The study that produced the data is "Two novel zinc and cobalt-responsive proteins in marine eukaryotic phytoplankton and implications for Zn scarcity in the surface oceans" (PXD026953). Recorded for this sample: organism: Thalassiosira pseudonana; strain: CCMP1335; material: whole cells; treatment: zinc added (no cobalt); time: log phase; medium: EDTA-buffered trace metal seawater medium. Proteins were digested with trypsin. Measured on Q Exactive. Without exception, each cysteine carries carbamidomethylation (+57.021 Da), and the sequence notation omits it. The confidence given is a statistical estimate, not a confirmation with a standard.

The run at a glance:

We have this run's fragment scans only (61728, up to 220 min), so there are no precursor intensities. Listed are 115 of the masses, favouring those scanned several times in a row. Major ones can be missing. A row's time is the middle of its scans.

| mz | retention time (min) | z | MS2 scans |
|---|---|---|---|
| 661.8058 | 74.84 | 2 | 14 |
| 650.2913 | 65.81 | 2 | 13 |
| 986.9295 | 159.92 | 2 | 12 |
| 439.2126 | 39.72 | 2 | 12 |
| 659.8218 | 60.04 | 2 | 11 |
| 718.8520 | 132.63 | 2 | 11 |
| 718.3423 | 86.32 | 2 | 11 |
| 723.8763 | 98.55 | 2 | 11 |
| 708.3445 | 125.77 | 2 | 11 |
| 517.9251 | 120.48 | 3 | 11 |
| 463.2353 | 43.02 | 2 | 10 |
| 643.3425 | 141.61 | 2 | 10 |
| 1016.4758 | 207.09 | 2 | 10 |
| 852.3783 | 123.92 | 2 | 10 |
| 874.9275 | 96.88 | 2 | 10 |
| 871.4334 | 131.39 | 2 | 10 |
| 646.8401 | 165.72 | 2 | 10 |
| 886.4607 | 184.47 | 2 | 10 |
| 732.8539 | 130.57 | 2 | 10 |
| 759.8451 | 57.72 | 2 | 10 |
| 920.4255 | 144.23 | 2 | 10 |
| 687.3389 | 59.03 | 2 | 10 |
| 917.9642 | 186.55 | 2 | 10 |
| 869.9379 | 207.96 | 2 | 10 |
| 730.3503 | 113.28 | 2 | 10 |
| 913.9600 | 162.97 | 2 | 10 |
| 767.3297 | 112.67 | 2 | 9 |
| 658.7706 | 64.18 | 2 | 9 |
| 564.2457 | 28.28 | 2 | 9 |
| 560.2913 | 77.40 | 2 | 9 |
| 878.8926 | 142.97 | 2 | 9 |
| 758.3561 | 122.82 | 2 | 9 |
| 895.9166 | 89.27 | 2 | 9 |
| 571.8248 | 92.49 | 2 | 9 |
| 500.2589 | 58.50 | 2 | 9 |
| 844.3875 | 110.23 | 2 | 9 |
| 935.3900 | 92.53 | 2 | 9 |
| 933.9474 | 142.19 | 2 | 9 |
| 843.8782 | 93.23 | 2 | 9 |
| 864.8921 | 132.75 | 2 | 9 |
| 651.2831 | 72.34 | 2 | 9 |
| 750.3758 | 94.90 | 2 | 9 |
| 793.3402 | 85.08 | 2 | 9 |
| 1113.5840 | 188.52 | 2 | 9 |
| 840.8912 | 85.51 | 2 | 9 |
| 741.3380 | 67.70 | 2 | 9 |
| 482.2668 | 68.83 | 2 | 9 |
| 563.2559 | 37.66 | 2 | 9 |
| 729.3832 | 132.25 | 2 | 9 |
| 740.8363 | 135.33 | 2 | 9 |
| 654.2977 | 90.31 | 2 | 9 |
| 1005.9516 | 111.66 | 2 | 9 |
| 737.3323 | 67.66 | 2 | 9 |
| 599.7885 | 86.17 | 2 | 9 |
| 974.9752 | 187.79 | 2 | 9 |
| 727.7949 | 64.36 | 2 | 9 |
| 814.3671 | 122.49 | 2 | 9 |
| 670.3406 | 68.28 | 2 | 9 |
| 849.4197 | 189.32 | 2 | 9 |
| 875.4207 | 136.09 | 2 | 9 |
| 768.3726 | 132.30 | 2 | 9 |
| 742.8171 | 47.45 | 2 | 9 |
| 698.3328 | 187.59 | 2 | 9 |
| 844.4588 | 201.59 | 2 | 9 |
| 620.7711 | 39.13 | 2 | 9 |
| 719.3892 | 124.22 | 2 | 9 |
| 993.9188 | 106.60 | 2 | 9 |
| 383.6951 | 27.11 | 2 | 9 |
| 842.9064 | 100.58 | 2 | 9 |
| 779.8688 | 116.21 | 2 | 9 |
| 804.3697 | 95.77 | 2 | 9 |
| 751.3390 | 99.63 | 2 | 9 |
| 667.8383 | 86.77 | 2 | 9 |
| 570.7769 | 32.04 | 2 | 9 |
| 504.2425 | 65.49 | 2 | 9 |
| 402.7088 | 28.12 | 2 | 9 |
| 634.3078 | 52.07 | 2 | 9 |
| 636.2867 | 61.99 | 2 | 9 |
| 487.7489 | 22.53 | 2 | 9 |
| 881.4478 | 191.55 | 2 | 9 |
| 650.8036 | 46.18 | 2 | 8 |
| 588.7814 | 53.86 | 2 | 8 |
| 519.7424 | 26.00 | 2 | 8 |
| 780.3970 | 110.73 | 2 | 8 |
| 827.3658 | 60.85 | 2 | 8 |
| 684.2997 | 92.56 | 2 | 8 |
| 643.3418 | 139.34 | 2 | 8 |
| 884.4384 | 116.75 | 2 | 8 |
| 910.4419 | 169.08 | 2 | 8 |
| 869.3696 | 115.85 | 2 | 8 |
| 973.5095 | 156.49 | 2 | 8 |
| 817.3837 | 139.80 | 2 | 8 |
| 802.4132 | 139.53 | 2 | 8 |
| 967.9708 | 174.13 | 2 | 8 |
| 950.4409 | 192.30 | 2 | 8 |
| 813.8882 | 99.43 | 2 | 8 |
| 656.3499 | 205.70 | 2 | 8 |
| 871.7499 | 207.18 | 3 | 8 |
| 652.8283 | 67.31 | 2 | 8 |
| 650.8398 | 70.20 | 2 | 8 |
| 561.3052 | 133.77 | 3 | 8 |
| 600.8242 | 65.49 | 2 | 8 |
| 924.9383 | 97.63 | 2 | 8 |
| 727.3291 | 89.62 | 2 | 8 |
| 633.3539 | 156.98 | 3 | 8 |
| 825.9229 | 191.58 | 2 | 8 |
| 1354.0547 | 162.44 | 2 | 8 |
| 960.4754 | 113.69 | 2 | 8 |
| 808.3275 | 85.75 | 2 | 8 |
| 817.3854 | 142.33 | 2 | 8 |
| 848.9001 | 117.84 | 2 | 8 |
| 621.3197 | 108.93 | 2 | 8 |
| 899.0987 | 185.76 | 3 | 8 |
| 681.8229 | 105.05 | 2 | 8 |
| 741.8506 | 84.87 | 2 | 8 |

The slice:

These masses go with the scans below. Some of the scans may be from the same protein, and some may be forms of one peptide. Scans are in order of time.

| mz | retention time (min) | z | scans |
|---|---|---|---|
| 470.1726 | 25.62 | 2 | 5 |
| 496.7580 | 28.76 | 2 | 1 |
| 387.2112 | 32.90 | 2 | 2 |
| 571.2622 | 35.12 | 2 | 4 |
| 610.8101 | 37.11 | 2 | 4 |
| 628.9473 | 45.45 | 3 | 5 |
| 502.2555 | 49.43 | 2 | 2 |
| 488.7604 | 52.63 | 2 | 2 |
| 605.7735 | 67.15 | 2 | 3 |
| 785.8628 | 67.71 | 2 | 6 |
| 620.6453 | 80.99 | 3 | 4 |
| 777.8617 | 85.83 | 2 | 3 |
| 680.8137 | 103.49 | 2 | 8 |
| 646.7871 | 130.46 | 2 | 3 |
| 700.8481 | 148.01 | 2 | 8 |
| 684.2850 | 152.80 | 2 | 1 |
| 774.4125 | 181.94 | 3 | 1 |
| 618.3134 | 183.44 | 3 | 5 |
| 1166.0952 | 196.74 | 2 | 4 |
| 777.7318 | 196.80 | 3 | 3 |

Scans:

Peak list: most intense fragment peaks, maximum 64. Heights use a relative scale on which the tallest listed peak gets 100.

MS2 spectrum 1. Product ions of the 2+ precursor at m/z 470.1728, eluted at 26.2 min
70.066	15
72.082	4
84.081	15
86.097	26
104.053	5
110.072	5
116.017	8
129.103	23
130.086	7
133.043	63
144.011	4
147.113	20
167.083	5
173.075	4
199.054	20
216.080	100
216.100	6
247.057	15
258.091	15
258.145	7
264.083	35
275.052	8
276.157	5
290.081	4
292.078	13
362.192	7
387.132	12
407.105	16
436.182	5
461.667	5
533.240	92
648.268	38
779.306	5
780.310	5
Identified fragments: y1 = 147.11, y2 = 276.16, y3 = 436.18, y4 = 533.24, y5 = 648.27, y6 = 779.31, b2 = 292.08, b3 = 407.11, y1-H2O = 129.10, y1-NH3 = 130.09, y2-H2O = 258.15, a1 = 133.04, a2 = 264.08, int. PC = 258.09, int. CE = 290.08, int. PCE = 387.13, imm. P = 70.07, imm. K-NH3 = 84.08, imm. M = 104.05
Top candidate: CMDPCEK, 99%
From: Heat shock protein 70 (hsp70, B8C635, Thalassiosira pseudonana)

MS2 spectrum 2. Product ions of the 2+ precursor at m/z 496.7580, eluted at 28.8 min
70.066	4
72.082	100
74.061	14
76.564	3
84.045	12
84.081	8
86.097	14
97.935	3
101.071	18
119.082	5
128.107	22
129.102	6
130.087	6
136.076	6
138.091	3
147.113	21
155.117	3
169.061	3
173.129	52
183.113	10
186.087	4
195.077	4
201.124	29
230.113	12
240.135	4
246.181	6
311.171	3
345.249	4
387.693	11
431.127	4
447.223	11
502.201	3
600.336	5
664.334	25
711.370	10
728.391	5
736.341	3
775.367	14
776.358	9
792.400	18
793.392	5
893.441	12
Identified fragments: y1 = 147.11, y2 = 246.18, y3 = 345.25, y6 = 664.33, y7 = 792.40, y8 = 893.44, y8^2 = 447.22, b2 = 201.12, y1-H2O = 129.10, y1-NH3 = 130.09, y6-CH4SO = 600.34, y7-CH4SO = 728.39, y7-NH3 = 775.37, y7-H2O^2 = 387.69, b2-H2O = 183.11, b3-H2O = 311.17, a2 = 173.13, int. QG = 186.09, int. TQ = 230.11, imm. V = 72.08, imm. T = 74.06, imm. Q-NH3 = 84.05, imm. K-NH3 = 84.08, imm. Q = 101.07
Top candidate: VTQGM(ox)DVVK, 99%
From: Peptidyl-prolyl cis-trans isomerase (THAPSDRAFT_37976, B8CDT8, Thalassiosira pseudonana)

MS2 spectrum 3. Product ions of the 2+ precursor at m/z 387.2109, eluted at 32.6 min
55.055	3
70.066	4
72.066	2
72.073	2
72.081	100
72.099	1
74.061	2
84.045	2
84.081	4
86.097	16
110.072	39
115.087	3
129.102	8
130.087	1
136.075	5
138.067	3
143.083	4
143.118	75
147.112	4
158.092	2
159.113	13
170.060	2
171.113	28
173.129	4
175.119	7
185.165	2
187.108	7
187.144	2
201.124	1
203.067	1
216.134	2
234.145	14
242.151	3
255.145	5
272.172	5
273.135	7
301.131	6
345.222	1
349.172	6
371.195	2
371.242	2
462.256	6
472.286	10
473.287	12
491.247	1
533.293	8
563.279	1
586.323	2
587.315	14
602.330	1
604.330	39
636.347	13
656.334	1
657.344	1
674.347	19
Identified fragments: y1 = 175.12, y2 = 272.17, y3 = 371.24, y4 = 472.29, y5 = 587.32, y6 = 674.35, b2 = 187.11, y1-NH3 = 158.09, y2-NH3 = 255.15, y6-H2O = 656.33, a2 = 159.11, imm. P = 70.07, imm. V = 72.08, imm. T = 74.06
Top candidate: VSDTVPR, 99%
From: RL3, ribosomal protein 3, 60S large ribosomal subunit (RL3, B5YMS4, Thalassiosira pseudonana)

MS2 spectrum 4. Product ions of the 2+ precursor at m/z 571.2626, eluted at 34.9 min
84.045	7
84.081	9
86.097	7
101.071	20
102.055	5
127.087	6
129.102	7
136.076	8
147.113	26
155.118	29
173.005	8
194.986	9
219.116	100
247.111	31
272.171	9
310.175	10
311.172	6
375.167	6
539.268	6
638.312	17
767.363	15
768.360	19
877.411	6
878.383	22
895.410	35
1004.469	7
Identified fragments: y1 = 147.11, y2 = 310.18, y5 = 638.31, y6 = 767.36, y7 = 895.41, b2 = 247.11, b3 = 375.17, y1-H2O = 129.10, y7-H2O = 877.41, y7-NH3 = 878.38, b3-CH4SO = 311.17, a2 = 219.12, imm. E-H2O = 84.05, imm. K-NH3 = 84.08, imm. Q = 101.07, imm. E = 102.06, imm. Y = 136.08
Top candidate: M(ox)VQEAEQYK, 99%
From: Heat shock protein 70 (hsp70, B8C635, Thalassiosira pseudonana)

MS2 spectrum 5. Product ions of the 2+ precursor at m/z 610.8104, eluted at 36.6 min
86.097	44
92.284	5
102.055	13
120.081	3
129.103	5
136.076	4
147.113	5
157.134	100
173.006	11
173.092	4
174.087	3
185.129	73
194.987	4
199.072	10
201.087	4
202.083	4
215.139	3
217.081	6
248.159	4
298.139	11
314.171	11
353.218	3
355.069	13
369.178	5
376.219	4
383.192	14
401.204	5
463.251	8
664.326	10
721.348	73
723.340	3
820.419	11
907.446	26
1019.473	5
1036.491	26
Identified fragments: y1 = 147.11, y2 = 248.16, y4 = 376.22, y5 = 463.25, y7 = 664.33, y8 = 721.35, y9 = 820.42, y10 = 907.45, y11 = 1036.49, b2 = 185.13, b3 = 314.17, b4 = 401.20, y1-H2O = 129.10, y11-NH3 = 1019.47, b4-H2O = 383.19, a2 = 157.13, int. AT = 173.09, int. SN-CO = 174.09, int. ES-H2O = 199.07, int. SN = 202.08, int. ES = 217.08, imm. L/I = 86.10, imm. E = 102.06
Top candidate: AIESVGSNSGATK, 99%
From: Peptidyl-prolyl cis-trans isomerase (THAPSDRAFT_37976, B8CDT8, Thalassiosira pseudonana)

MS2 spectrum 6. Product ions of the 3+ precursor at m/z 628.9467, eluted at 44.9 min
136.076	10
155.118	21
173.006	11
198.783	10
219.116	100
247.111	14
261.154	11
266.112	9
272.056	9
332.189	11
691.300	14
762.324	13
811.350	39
Identified fragments: y2 = 261.15, y3 = 332.19, y7 = 762.32, b2 = 247.11, y14-NH3^2 = 811.35, a2 = 219.12, imm. Y = 136.08
Top candidate: M(ox)VQEAEQYKAEDDANK, 90%
From: Heat shock protein 70 (hsp70, B8C635, Thalassiosira pseudonana)

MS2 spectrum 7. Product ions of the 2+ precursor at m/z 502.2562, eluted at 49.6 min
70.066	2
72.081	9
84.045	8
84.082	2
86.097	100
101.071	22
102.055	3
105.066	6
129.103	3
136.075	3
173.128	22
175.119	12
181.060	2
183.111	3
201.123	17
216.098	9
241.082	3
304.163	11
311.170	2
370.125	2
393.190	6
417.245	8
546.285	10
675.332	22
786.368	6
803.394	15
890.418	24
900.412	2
Identified fragments: y1 = 175.12, y2 = 304.16, y3 = 417.25, y4 = 546.29, y5 = 675.33, y6 = 803.39, y7 = 890.42, b2 = 201.12, y6-NH3 = 786.37, y6-H2O^2 = 393.19, b2-H2O = 183.11, b3-H2O = 311.17, a2 = 173.13, int. SQ = 216.10, imm. E-H2O = 84.05, imm. L/I = 86.10, imm. Q = 101.07, imm. E = 102.06
Top candidate: LSQEEIER, 99%
From: Heat shock protein 70 (hsp70, B8C635, Thalassiosira pseudonana)

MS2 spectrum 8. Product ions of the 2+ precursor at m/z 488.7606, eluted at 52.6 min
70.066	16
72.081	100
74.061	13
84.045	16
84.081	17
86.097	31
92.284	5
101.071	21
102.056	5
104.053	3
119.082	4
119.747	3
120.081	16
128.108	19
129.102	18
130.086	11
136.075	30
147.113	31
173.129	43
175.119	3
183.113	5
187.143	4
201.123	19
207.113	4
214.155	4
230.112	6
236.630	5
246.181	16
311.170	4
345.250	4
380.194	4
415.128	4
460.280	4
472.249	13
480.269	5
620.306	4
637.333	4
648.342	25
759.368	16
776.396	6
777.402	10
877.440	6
Compared with scan 2, the neutral mass is about 15.99 Da lighter. Shared peaks include scan 2's b2, y1, y2 and y3. Shifted by that mass: scan 2's y6 to 648.34, y7 to 776.40, y8 to 877.44.
Identified fragments: y1 = 147.11, y2 = 246.18, y3 = 345.25, y4 = 460.28, y6 = 648.34, y7 = 776.40, y8 = 877.44, b2 = 201.12, y1-H2O = 129.10, y1-NH3 = 130.09, y7-NH3 = 759.37, b2-H2O = 183.11, b3-H2O = 311.17, a2 = 173.13, int. TQ = 230.11, imm. V = 72.08, imm. T = 74.06, imm. Q-NH3 = 84.05, imm. K-NH3 = 84.08, imm. Q = 101.07, imm. M = 104.05
Top candidate: VTQGMDVVK, 99%
From: Peptidyl-prolyl cis-trans isomerase (THAPSDRAFT_37976, B8CDT8, Thalassiosira pseudonana)

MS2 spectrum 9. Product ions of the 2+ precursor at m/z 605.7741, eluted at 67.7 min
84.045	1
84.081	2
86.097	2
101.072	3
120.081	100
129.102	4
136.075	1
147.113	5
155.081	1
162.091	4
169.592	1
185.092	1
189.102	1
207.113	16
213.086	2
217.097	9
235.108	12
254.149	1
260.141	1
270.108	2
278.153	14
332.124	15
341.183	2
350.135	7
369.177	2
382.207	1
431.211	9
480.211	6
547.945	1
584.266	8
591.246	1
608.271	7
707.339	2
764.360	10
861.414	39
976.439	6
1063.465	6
Identified fragments: y1 = 147.11, y2 = 278.15, y4 = 480.21, y5 = 608.27, y6 = 707.34, y7 = 764.36, y8 = 861.41, y8^2 = 431.21, y9 = 976.44, y10 = 1063.47, b2 = 235.11, b3 = 350.14, y1-H2O = 129.10, y2-H2O = 260.14, y5-NH3 = 591.25, b2-H2O = 217.10, b3-H2O = 332.12, a2 = 207.11, int. PG = 155.08, int. DP-CO = 185.09, int. DP = 213.09, int. PGV = 254.15, int. DPG = 270.11, int. DPGV = 369.18, int. PGVQ = 382.21, int. PGVQSD = 584.27, imm. Q-NH3 = 84.05, imm. K-NH3 = 84.08, imm. Q = 101.07, imm. F = 120.08
Top candidate: FSDPGVQSDMK, 99%
From: Heat shock protein 70 (hsp70, B8C635, Thalassiosira pseudonana)

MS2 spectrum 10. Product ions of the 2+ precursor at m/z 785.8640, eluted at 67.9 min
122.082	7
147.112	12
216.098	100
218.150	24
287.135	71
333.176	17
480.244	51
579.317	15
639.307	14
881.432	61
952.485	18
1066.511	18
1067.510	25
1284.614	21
Identified fragments: y1 = 147.11, y2 = 218.15, y3 = 333.18, y4 = 480.24, y5 = 579.32, y8 = 881.43, y9 = 952.49, y10 = 1066.51, b2 = 216.10, b3 = 287.14
Top candidate: SQAAM(ox)NASNTVFDAK, 99%
From: Heat shock protein 70 (hsp70, B8C635, Thalassiosira pseudonana)

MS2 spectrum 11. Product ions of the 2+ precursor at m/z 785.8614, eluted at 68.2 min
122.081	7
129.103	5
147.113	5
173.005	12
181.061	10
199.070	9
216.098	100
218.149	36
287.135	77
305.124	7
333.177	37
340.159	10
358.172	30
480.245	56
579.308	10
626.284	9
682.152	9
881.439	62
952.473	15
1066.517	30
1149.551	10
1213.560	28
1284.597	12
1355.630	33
The same precursor as scan 10 and at about the same time. The peaks in common include scan 10's y1, y2, y3, y4, y5, y8, y9 and y10.
Identified fragments: y1 = 147.11, y2 = 218.15, y3 = 333.18, y4 = 480.25, y5 = 579.31, y8 = 881.44, y9 = 952.47, y10 = 1066.52, y11 = 1213.56, y12 = 1284.60, y13 = 1355.63, b2 = 216.10, b3 = 287.14, b4 = 358.17, y1-H2O = 129.10, y11-CH4SO = 1149.55, b2-NH3 = 199.07, b4-H2O = 340.16
Top candidate: SQAAM(ox)NASNTVFDAK, 99%
From: Heat shock protein 70 (hsp70, B8C635, Thalassiosira pseudonana)

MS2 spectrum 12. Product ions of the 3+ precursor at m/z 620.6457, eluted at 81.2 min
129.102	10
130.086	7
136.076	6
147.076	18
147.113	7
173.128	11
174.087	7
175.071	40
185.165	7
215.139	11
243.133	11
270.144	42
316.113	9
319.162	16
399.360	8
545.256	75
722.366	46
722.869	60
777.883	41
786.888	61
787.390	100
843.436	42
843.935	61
Identified fragments: y1 = 147.11, y3 = 319.16, y5 = 545.26, y13^2 = 722.37, y14^2 = 786.89, y15^2 = 843.44, b2 = 175.07, y1-H2O = 129.10, y1-NH3 = 130.09, y14-H2O^2 = 777.88, b3-H2O = 270.14, a2 = 147.08, int. IE-CO = 215.14, int. IE = 243.13, int. EGE = 316.11, y13^2 isotope = 722.87, y14^2 isotope = 787.39, y15^2 isotope = 843.94
Top candidate: SSIEGEEVKDKIPEGDK, 90%
From: Heat shock protein 70 (hsp70, B8C635, Thalassiosira pseudonana)

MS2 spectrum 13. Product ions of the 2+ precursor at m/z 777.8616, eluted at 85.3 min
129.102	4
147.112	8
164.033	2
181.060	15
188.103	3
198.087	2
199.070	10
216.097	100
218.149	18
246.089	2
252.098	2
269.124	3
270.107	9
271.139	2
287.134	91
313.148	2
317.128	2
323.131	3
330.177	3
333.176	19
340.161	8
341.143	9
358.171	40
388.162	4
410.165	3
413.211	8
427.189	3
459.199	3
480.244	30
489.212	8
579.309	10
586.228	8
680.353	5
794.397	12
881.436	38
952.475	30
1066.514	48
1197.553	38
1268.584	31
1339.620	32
Relative to scan 11, this peptide measures about 16.00 Da lighter. Recurring here: that scan's y1, y2, y3, y4, y5, y8, y9 and y10. Shifted by that mass: scan 11's y11 to 1197.55, y12 to 1268.58, y13 to 1339.62.
Identified fragments: y1 = 147.11, y2 = 218.15, y3 = 333.18, y4 = 480.24, y5 = 579.31, y6 = 680.35, y7 = 794.40, y8 = 881.44, y9 = 952.48, y10 = 1066.51, y11 = 1197.55, y12 = 1268.58, y13 = 1339.62, b2 = 216.10, b3 = 287.13, b4 = 358.17, b5 = 489.21, y1-H2O = 129.10, b2-H2O = 198.09, b2-NH3 = 199.07, b3-H2O = 269.12, b3-NH3 = 270.11, b4-H2O = 340.16, b4-NH3 = 341.14, b6-NH3 = 586.23, a2 = 188.10, a4 = 330.18, int. MN = 246.09, int. QAA = 271.14, int. AMN = 317.13, int. AAMN = 388.16
Top candidate: SQAAMNASNTVFDAK, 99%
From: Heat shock protein 70 (hsp70, B8C635, Thalassiosira pseudonana)

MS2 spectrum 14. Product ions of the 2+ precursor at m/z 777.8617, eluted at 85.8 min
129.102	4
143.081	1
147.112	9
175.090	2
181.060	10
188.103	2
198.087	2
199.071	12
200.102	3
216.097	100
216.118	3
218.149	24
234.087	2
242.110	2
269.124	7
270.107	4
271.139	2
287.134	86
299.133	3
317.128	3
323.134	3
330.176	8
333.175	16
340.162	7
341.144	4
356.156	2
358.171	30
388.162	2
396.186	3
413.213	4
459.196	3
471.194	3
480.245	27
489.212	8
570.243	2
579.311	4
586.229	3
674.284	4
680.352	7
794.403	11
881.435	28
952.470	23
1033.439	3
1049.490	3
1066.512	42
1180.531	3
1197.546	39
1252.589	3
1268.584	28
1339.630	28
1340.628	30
The same precursor as scan 13. The peaks in common include that scan's y6, y7, y8, y9, y10, y11, y12 and y13.
Identified fragments: y1 = 147.11, y2 = 218.15, y3 = 333.18, y4 = 480.25, y5 = 579.31, y6 = 680.35, y7 = 794.40, y8 = 881.44, y9 = 952.47, y10 = 1066.51, y11 = 1197.55, y12 = 1268.58, y13 = 1339.63, b2 = 216.10, b3 = 287.13, b4 = 358.17, b5 = 489.21, b7 = 674.28, y1-H2O = 129.10, y10-NH3 = 1049.49, y11-NH3 = 1180.53, b2-H2O = 198.09, b2-NH3 = 199.07, b3-H2O = 269.12, b3-NH3 = 270.11, b4-H2O = 340.16, b4-NH3 = 341.14, b6-NH3 = 586.23, a2 = 188.10, a4 = 330.18, int. AA = 143.08, int. QA = 200.10, int. QAA = 271.14, int. AMN = 317.13, int. AAMN = 388.16, y13 isotope = 1340.63
Top candidate: SQAAMNASNTVFDAK, 99%
From: Heat shock protein 70 (hsp70, B8C635, Thalassiosira pseudonana)

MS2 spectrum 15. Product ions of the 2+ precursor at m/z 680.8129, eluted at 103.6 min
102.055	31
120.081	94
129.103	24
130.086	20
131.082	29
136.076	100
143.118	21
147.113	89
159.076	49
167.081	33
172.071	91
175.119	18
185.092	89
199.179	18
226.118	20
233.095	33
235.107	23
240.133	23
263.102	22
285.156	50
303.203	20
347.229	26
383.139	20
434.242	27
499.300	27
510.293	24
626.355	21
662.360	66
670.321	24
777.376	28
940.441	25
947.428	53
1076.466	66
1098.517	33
Identified fragments: y1 = 147.11, y3 = 347.23, y4 = 510.29, y5 = 670.32, y7 = 947.43, y8 = 1076.47, b2 = 172.07, b3 = 285.16, y1-H2O = 129.10, y1-NH3 = 130.09, imm. E = 102.06, imm. Y = 136.08
Top candidate: NGLENYCYSLK, 99%
From: Heat shock protein 70 (hsp70, B8C635, Thalassiosira pseudonana)

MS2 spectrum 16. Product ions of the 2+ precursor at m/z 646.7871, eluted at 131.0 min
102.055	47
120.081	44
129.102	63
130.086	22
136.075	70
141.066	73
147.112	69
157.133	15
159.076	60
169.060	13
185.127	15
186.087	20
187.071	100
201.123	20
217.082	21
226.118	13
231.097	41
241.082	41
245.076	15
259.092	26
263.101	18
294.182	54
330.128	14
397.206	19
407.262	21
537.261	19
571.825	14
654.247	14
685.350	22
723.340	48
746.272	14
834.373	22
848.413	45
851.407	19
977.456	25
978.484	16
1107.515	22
Identified fragments: y1 = 147.11, y2 = 294.18, y3 = 407.26, y5 = 685.35, y6 = 848.41, y7 = 977.46, b2 = 187.07, y1-H2O = 129.10, y1-NH3 = 130.09, b2-H2O = 169.06, a2 = 159.08, int. DE-CO = 217.08, int. EE-CO = 231.10, int. EE-H2O = 241.08, int. DE = 245.08, int. EE = 259.09, imm. E = 102.06, imm. F = 120.08, imm. Y = 136.08
Top candidate: ADEEYDYLFK, 99%
From: Rab-type small GTPase (THAPS_23528, B5YND5, Thalassiosira pseudonana)

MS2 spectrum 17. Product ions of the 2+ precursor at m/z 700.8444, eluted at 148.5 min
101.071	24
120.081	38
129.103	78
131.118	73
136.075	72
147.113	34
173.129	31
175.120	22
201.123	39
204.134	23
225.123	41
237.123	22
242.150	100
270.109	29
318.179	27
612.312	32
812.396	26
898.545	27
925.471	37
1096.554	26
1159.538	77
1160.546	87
Identified fragments: y1 = 147.11, y2 = 204.13, y3 = 318.18, y5 = 612.31, y7 = 812.40, y8 = 925.47, y10 = 1159.54, b2 = 242.15, y1-H2O = 129.10, b2-NH3 = 225.12, imm. Q = 101.07, imm. F = 120.08, y10 isotope = 1160.55
Top candidate: IQSM(ox)LAEFFNGK, 99%
From: Heat shock protein 70 (hsp70, B8C635, Thalassiosira pseudonana)

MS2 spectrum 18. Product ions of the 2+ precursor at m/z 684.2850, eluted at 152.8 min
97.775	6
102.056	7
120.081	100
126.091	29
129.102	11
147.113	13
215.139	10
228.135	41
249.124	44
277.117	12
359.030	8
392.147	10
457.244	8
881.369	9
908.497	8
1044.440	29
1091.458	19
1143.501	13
Identified fragments: y1 = 147.11, y3 = 457.24, y8 = 1091.46, b2 = 277.12, b3 = 392.15, y1-H2O = 129.10, a2 = 249.12, imm. E = 102.06, imm. F = 120.08
Top candidate: FEDLCMDYFK, 90%
From: Heat shock protein 70 (hsp70, B8C635, Thalassiosira pseudonana)

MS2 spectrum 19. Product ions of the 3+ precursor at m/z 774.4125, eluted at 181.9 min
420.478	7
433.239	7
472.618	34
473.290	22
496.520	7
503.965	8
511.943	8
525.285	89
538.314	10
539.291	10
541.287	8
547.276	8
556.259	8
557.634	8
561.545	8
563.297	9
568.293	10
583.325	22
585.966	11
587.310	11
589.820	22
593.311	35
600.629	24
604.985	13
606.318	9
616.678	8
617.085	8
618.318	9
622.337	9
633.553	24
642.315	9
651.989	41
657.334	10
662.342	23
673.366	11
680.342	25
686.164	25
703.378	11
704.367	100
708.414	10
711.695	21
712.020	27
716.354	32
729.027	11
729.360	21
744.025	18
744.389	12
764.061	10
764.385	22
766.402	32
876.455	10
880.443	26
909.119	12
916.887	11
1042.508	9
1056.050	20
Identified fragments: none
Top candidate: not identified

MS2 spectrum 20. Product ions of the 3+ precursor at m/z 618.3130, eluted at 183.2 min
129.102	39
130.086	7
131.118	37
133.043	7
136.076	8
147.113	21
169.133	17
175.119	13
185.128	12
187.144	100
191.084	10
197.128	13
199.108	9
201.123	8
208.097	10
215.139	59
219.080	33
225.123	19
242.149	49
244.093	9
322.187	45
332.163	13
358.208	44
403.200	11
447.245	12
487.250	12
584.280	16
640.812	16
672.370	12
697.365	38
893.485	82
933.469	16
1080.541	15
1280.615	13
Identified fragments: y1 = 147.11, y3 = 358.21, y4 = 487.25, y6 = 672.37, y8 = 933.47, y9 = 1080.54, y11 = 1280.62, y11^2 = 640.81, y12^2 = 697.37, b2 = 242.15, y1-H2O = 129.10, y1-NH3 = 130.09, b2-NH3 = 225.12, int. SML = 332.16, int. SMLA = 403.20
Top candidate: IQSMLAEFFNGKEPNK, 99%
From: Heat shock protein 70 (hsp70, B8C635, Thalassiosira pseudonana)

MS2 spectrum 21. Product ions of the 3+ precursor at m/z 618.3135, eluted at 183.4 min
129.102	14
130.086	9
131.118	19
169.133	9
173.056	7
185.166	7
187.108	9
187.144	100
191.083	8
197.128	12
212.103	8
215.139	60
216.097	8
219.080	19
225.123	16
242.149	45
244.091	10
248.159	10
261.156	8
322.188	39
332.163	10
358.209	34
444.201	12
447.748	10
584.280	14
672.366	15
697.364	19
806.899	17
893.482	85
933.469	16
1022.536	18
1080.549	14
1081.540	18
The same precursor as scan 20 and at about the same time. Shared peaks include that scan's b2, y3, y6, y8, y9 and y12^2.
Identified fragments: y2 = 261.16, y3 = 358.21, y6 = 672.37, y8 = 933.47, y9 = 1080.55, y12^2 = 697.36, b2 = 242.15, y1-H2O = 129.10, y1-NH3 = 130.09, b2-NH3 = 225.12, int. SML = 332.16
Top candidate: IQSMLAEFFNGKEPNK, 90%
From: Heat shock protein 70 (hsp70, B8C635, Thalassiosira pseudonana)

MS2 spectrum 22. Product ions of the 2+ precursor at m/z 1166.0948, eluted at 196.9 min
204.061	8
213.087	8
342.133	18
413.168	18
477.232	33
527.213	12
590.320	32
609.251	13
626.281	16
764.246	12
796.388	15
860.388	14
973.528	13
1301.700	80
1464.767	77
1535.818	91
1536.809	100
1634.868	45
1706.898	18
Identified fragments: y5 = 477.23, y6 = 590.32, y10 = 973.53, y14 = 1301.70, y15 = 1464.77, y16 = 1535.82, y17 = 1634.87, b6 = 626.28, b8 = 796.39, b6-NH3 = 609.25, int. PD = 213.09, int. PDE = 342.13, int. PDEA = 413.17, y16 isotope = 1536.81
Top candidate: GINPDEAVAYGATVQAAILSGADK, 90%
From: Heat shock protein 70 (hsp70, B8C635, Thalassiosira pseudonana)

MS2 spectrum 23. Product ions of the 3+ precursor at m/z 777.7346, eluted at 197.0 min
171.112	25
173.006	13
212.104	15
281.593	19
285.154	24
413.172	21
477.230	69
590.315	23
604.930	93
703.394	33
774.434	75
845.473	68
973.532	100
The same neutral mass as scan 22, in a different charge state and at about the same time. Shared peaks include scan 22's y5, y6 and y10.
Identified fragments: y5 = 477.23, y6 = 590.32, y7 = 703.39, y8 = 774.43, y9 = 845.47, y10 = 973.53, b2 = 171.11, b3 = 285.15, int. NP = 212.10
Top candidate: GINPDEAVAYGATVQAAILSGADK, 90%
From: Heat shock protein 70 (hsp70, B8C635, Thalassiosira pseudonana)

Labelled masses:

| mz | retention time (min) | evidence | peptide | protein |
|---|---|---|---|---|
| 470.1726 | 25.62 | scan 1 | CMDPCEK | hsp70 |
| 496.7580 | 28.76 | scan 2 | VTQGM(ox)DVVK | Peptidyl-prolyl cis-trans isomerase (B8CDT8) |
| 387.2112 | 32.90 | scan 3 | VSDTVPR | RL3 |
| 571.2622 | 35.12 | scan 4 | M(ox)VQEAEQYK | hsp70 |
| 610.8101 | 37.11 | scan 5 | AIESVGSNSGATK | Peptidyl-prolyl cis-trans isomerase (B8CDT8) |
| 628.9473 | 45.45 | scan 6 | M(ox)VQEAEQYKAEDDANK | hsp70 |
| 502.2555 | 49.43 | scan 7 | LSQEEIER | hsp70 |
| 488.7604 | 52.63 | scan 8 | VTQGMDVVK | Peptidyl-prolyl cis-trans isomerase (B8CDT8) |
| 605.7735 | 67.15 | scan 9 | FSDPGVQSDMK | hsp70 |
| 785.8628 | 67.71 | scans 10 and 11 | SQAAM(ox)NASNTVFDAK | hsp70 |
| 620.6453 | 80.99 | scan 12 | SSIEGEEVKDKIPEGDK | hsp70 |
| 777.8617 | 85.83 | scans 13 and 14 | SQAAMNASNTVFDAK | hsp70 |
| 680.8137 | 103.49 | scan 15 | NGLENYCYSLK | hsp70 |
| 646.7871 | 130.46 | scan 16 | ADEEYDYLFK | Rab-type small GTPase (B5YND5) |
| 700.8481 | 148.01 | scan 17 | IQSM(ox)LAEFFNGK | hsp70 |
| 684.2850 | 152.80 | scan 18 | FEDLCMDYFK | hsp70 |
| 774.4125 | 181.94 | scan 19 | unknown | - |
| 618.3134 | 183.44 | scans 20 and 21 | IQSMLAEFFNGKEPNK | hsp70 |
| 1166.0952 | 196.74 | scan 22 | GINPDEAVAYGATVQAAILSGADK | hsp70 |
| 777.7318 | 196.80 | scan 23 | GINPDEAVAYGATVQAAILSGADK | hsp70 |

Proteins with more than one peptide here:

- Scans 1, 4, 6, 7, 9, 10, 11, 12, 13, 14, 15, 17, 18, 20, 21, 22 and 23: 12 peptides of Heat shock protein 70 (hsp70, B8C635, Thalassiosira pseudonana). These scans cover residues 59-73, 80-90, 304-313, 315-321, 348-387, 513-536 and 543-570 of its 653 residues.
- Scans 2, 5 and 8: 2 peptides of Peptidyl-prolyl cis-trans isomerase (THAPSDRAFT_37976, B8CDT8, Thalassiosira pseudonana). These scans cover residues 131-152 of its 163 residues.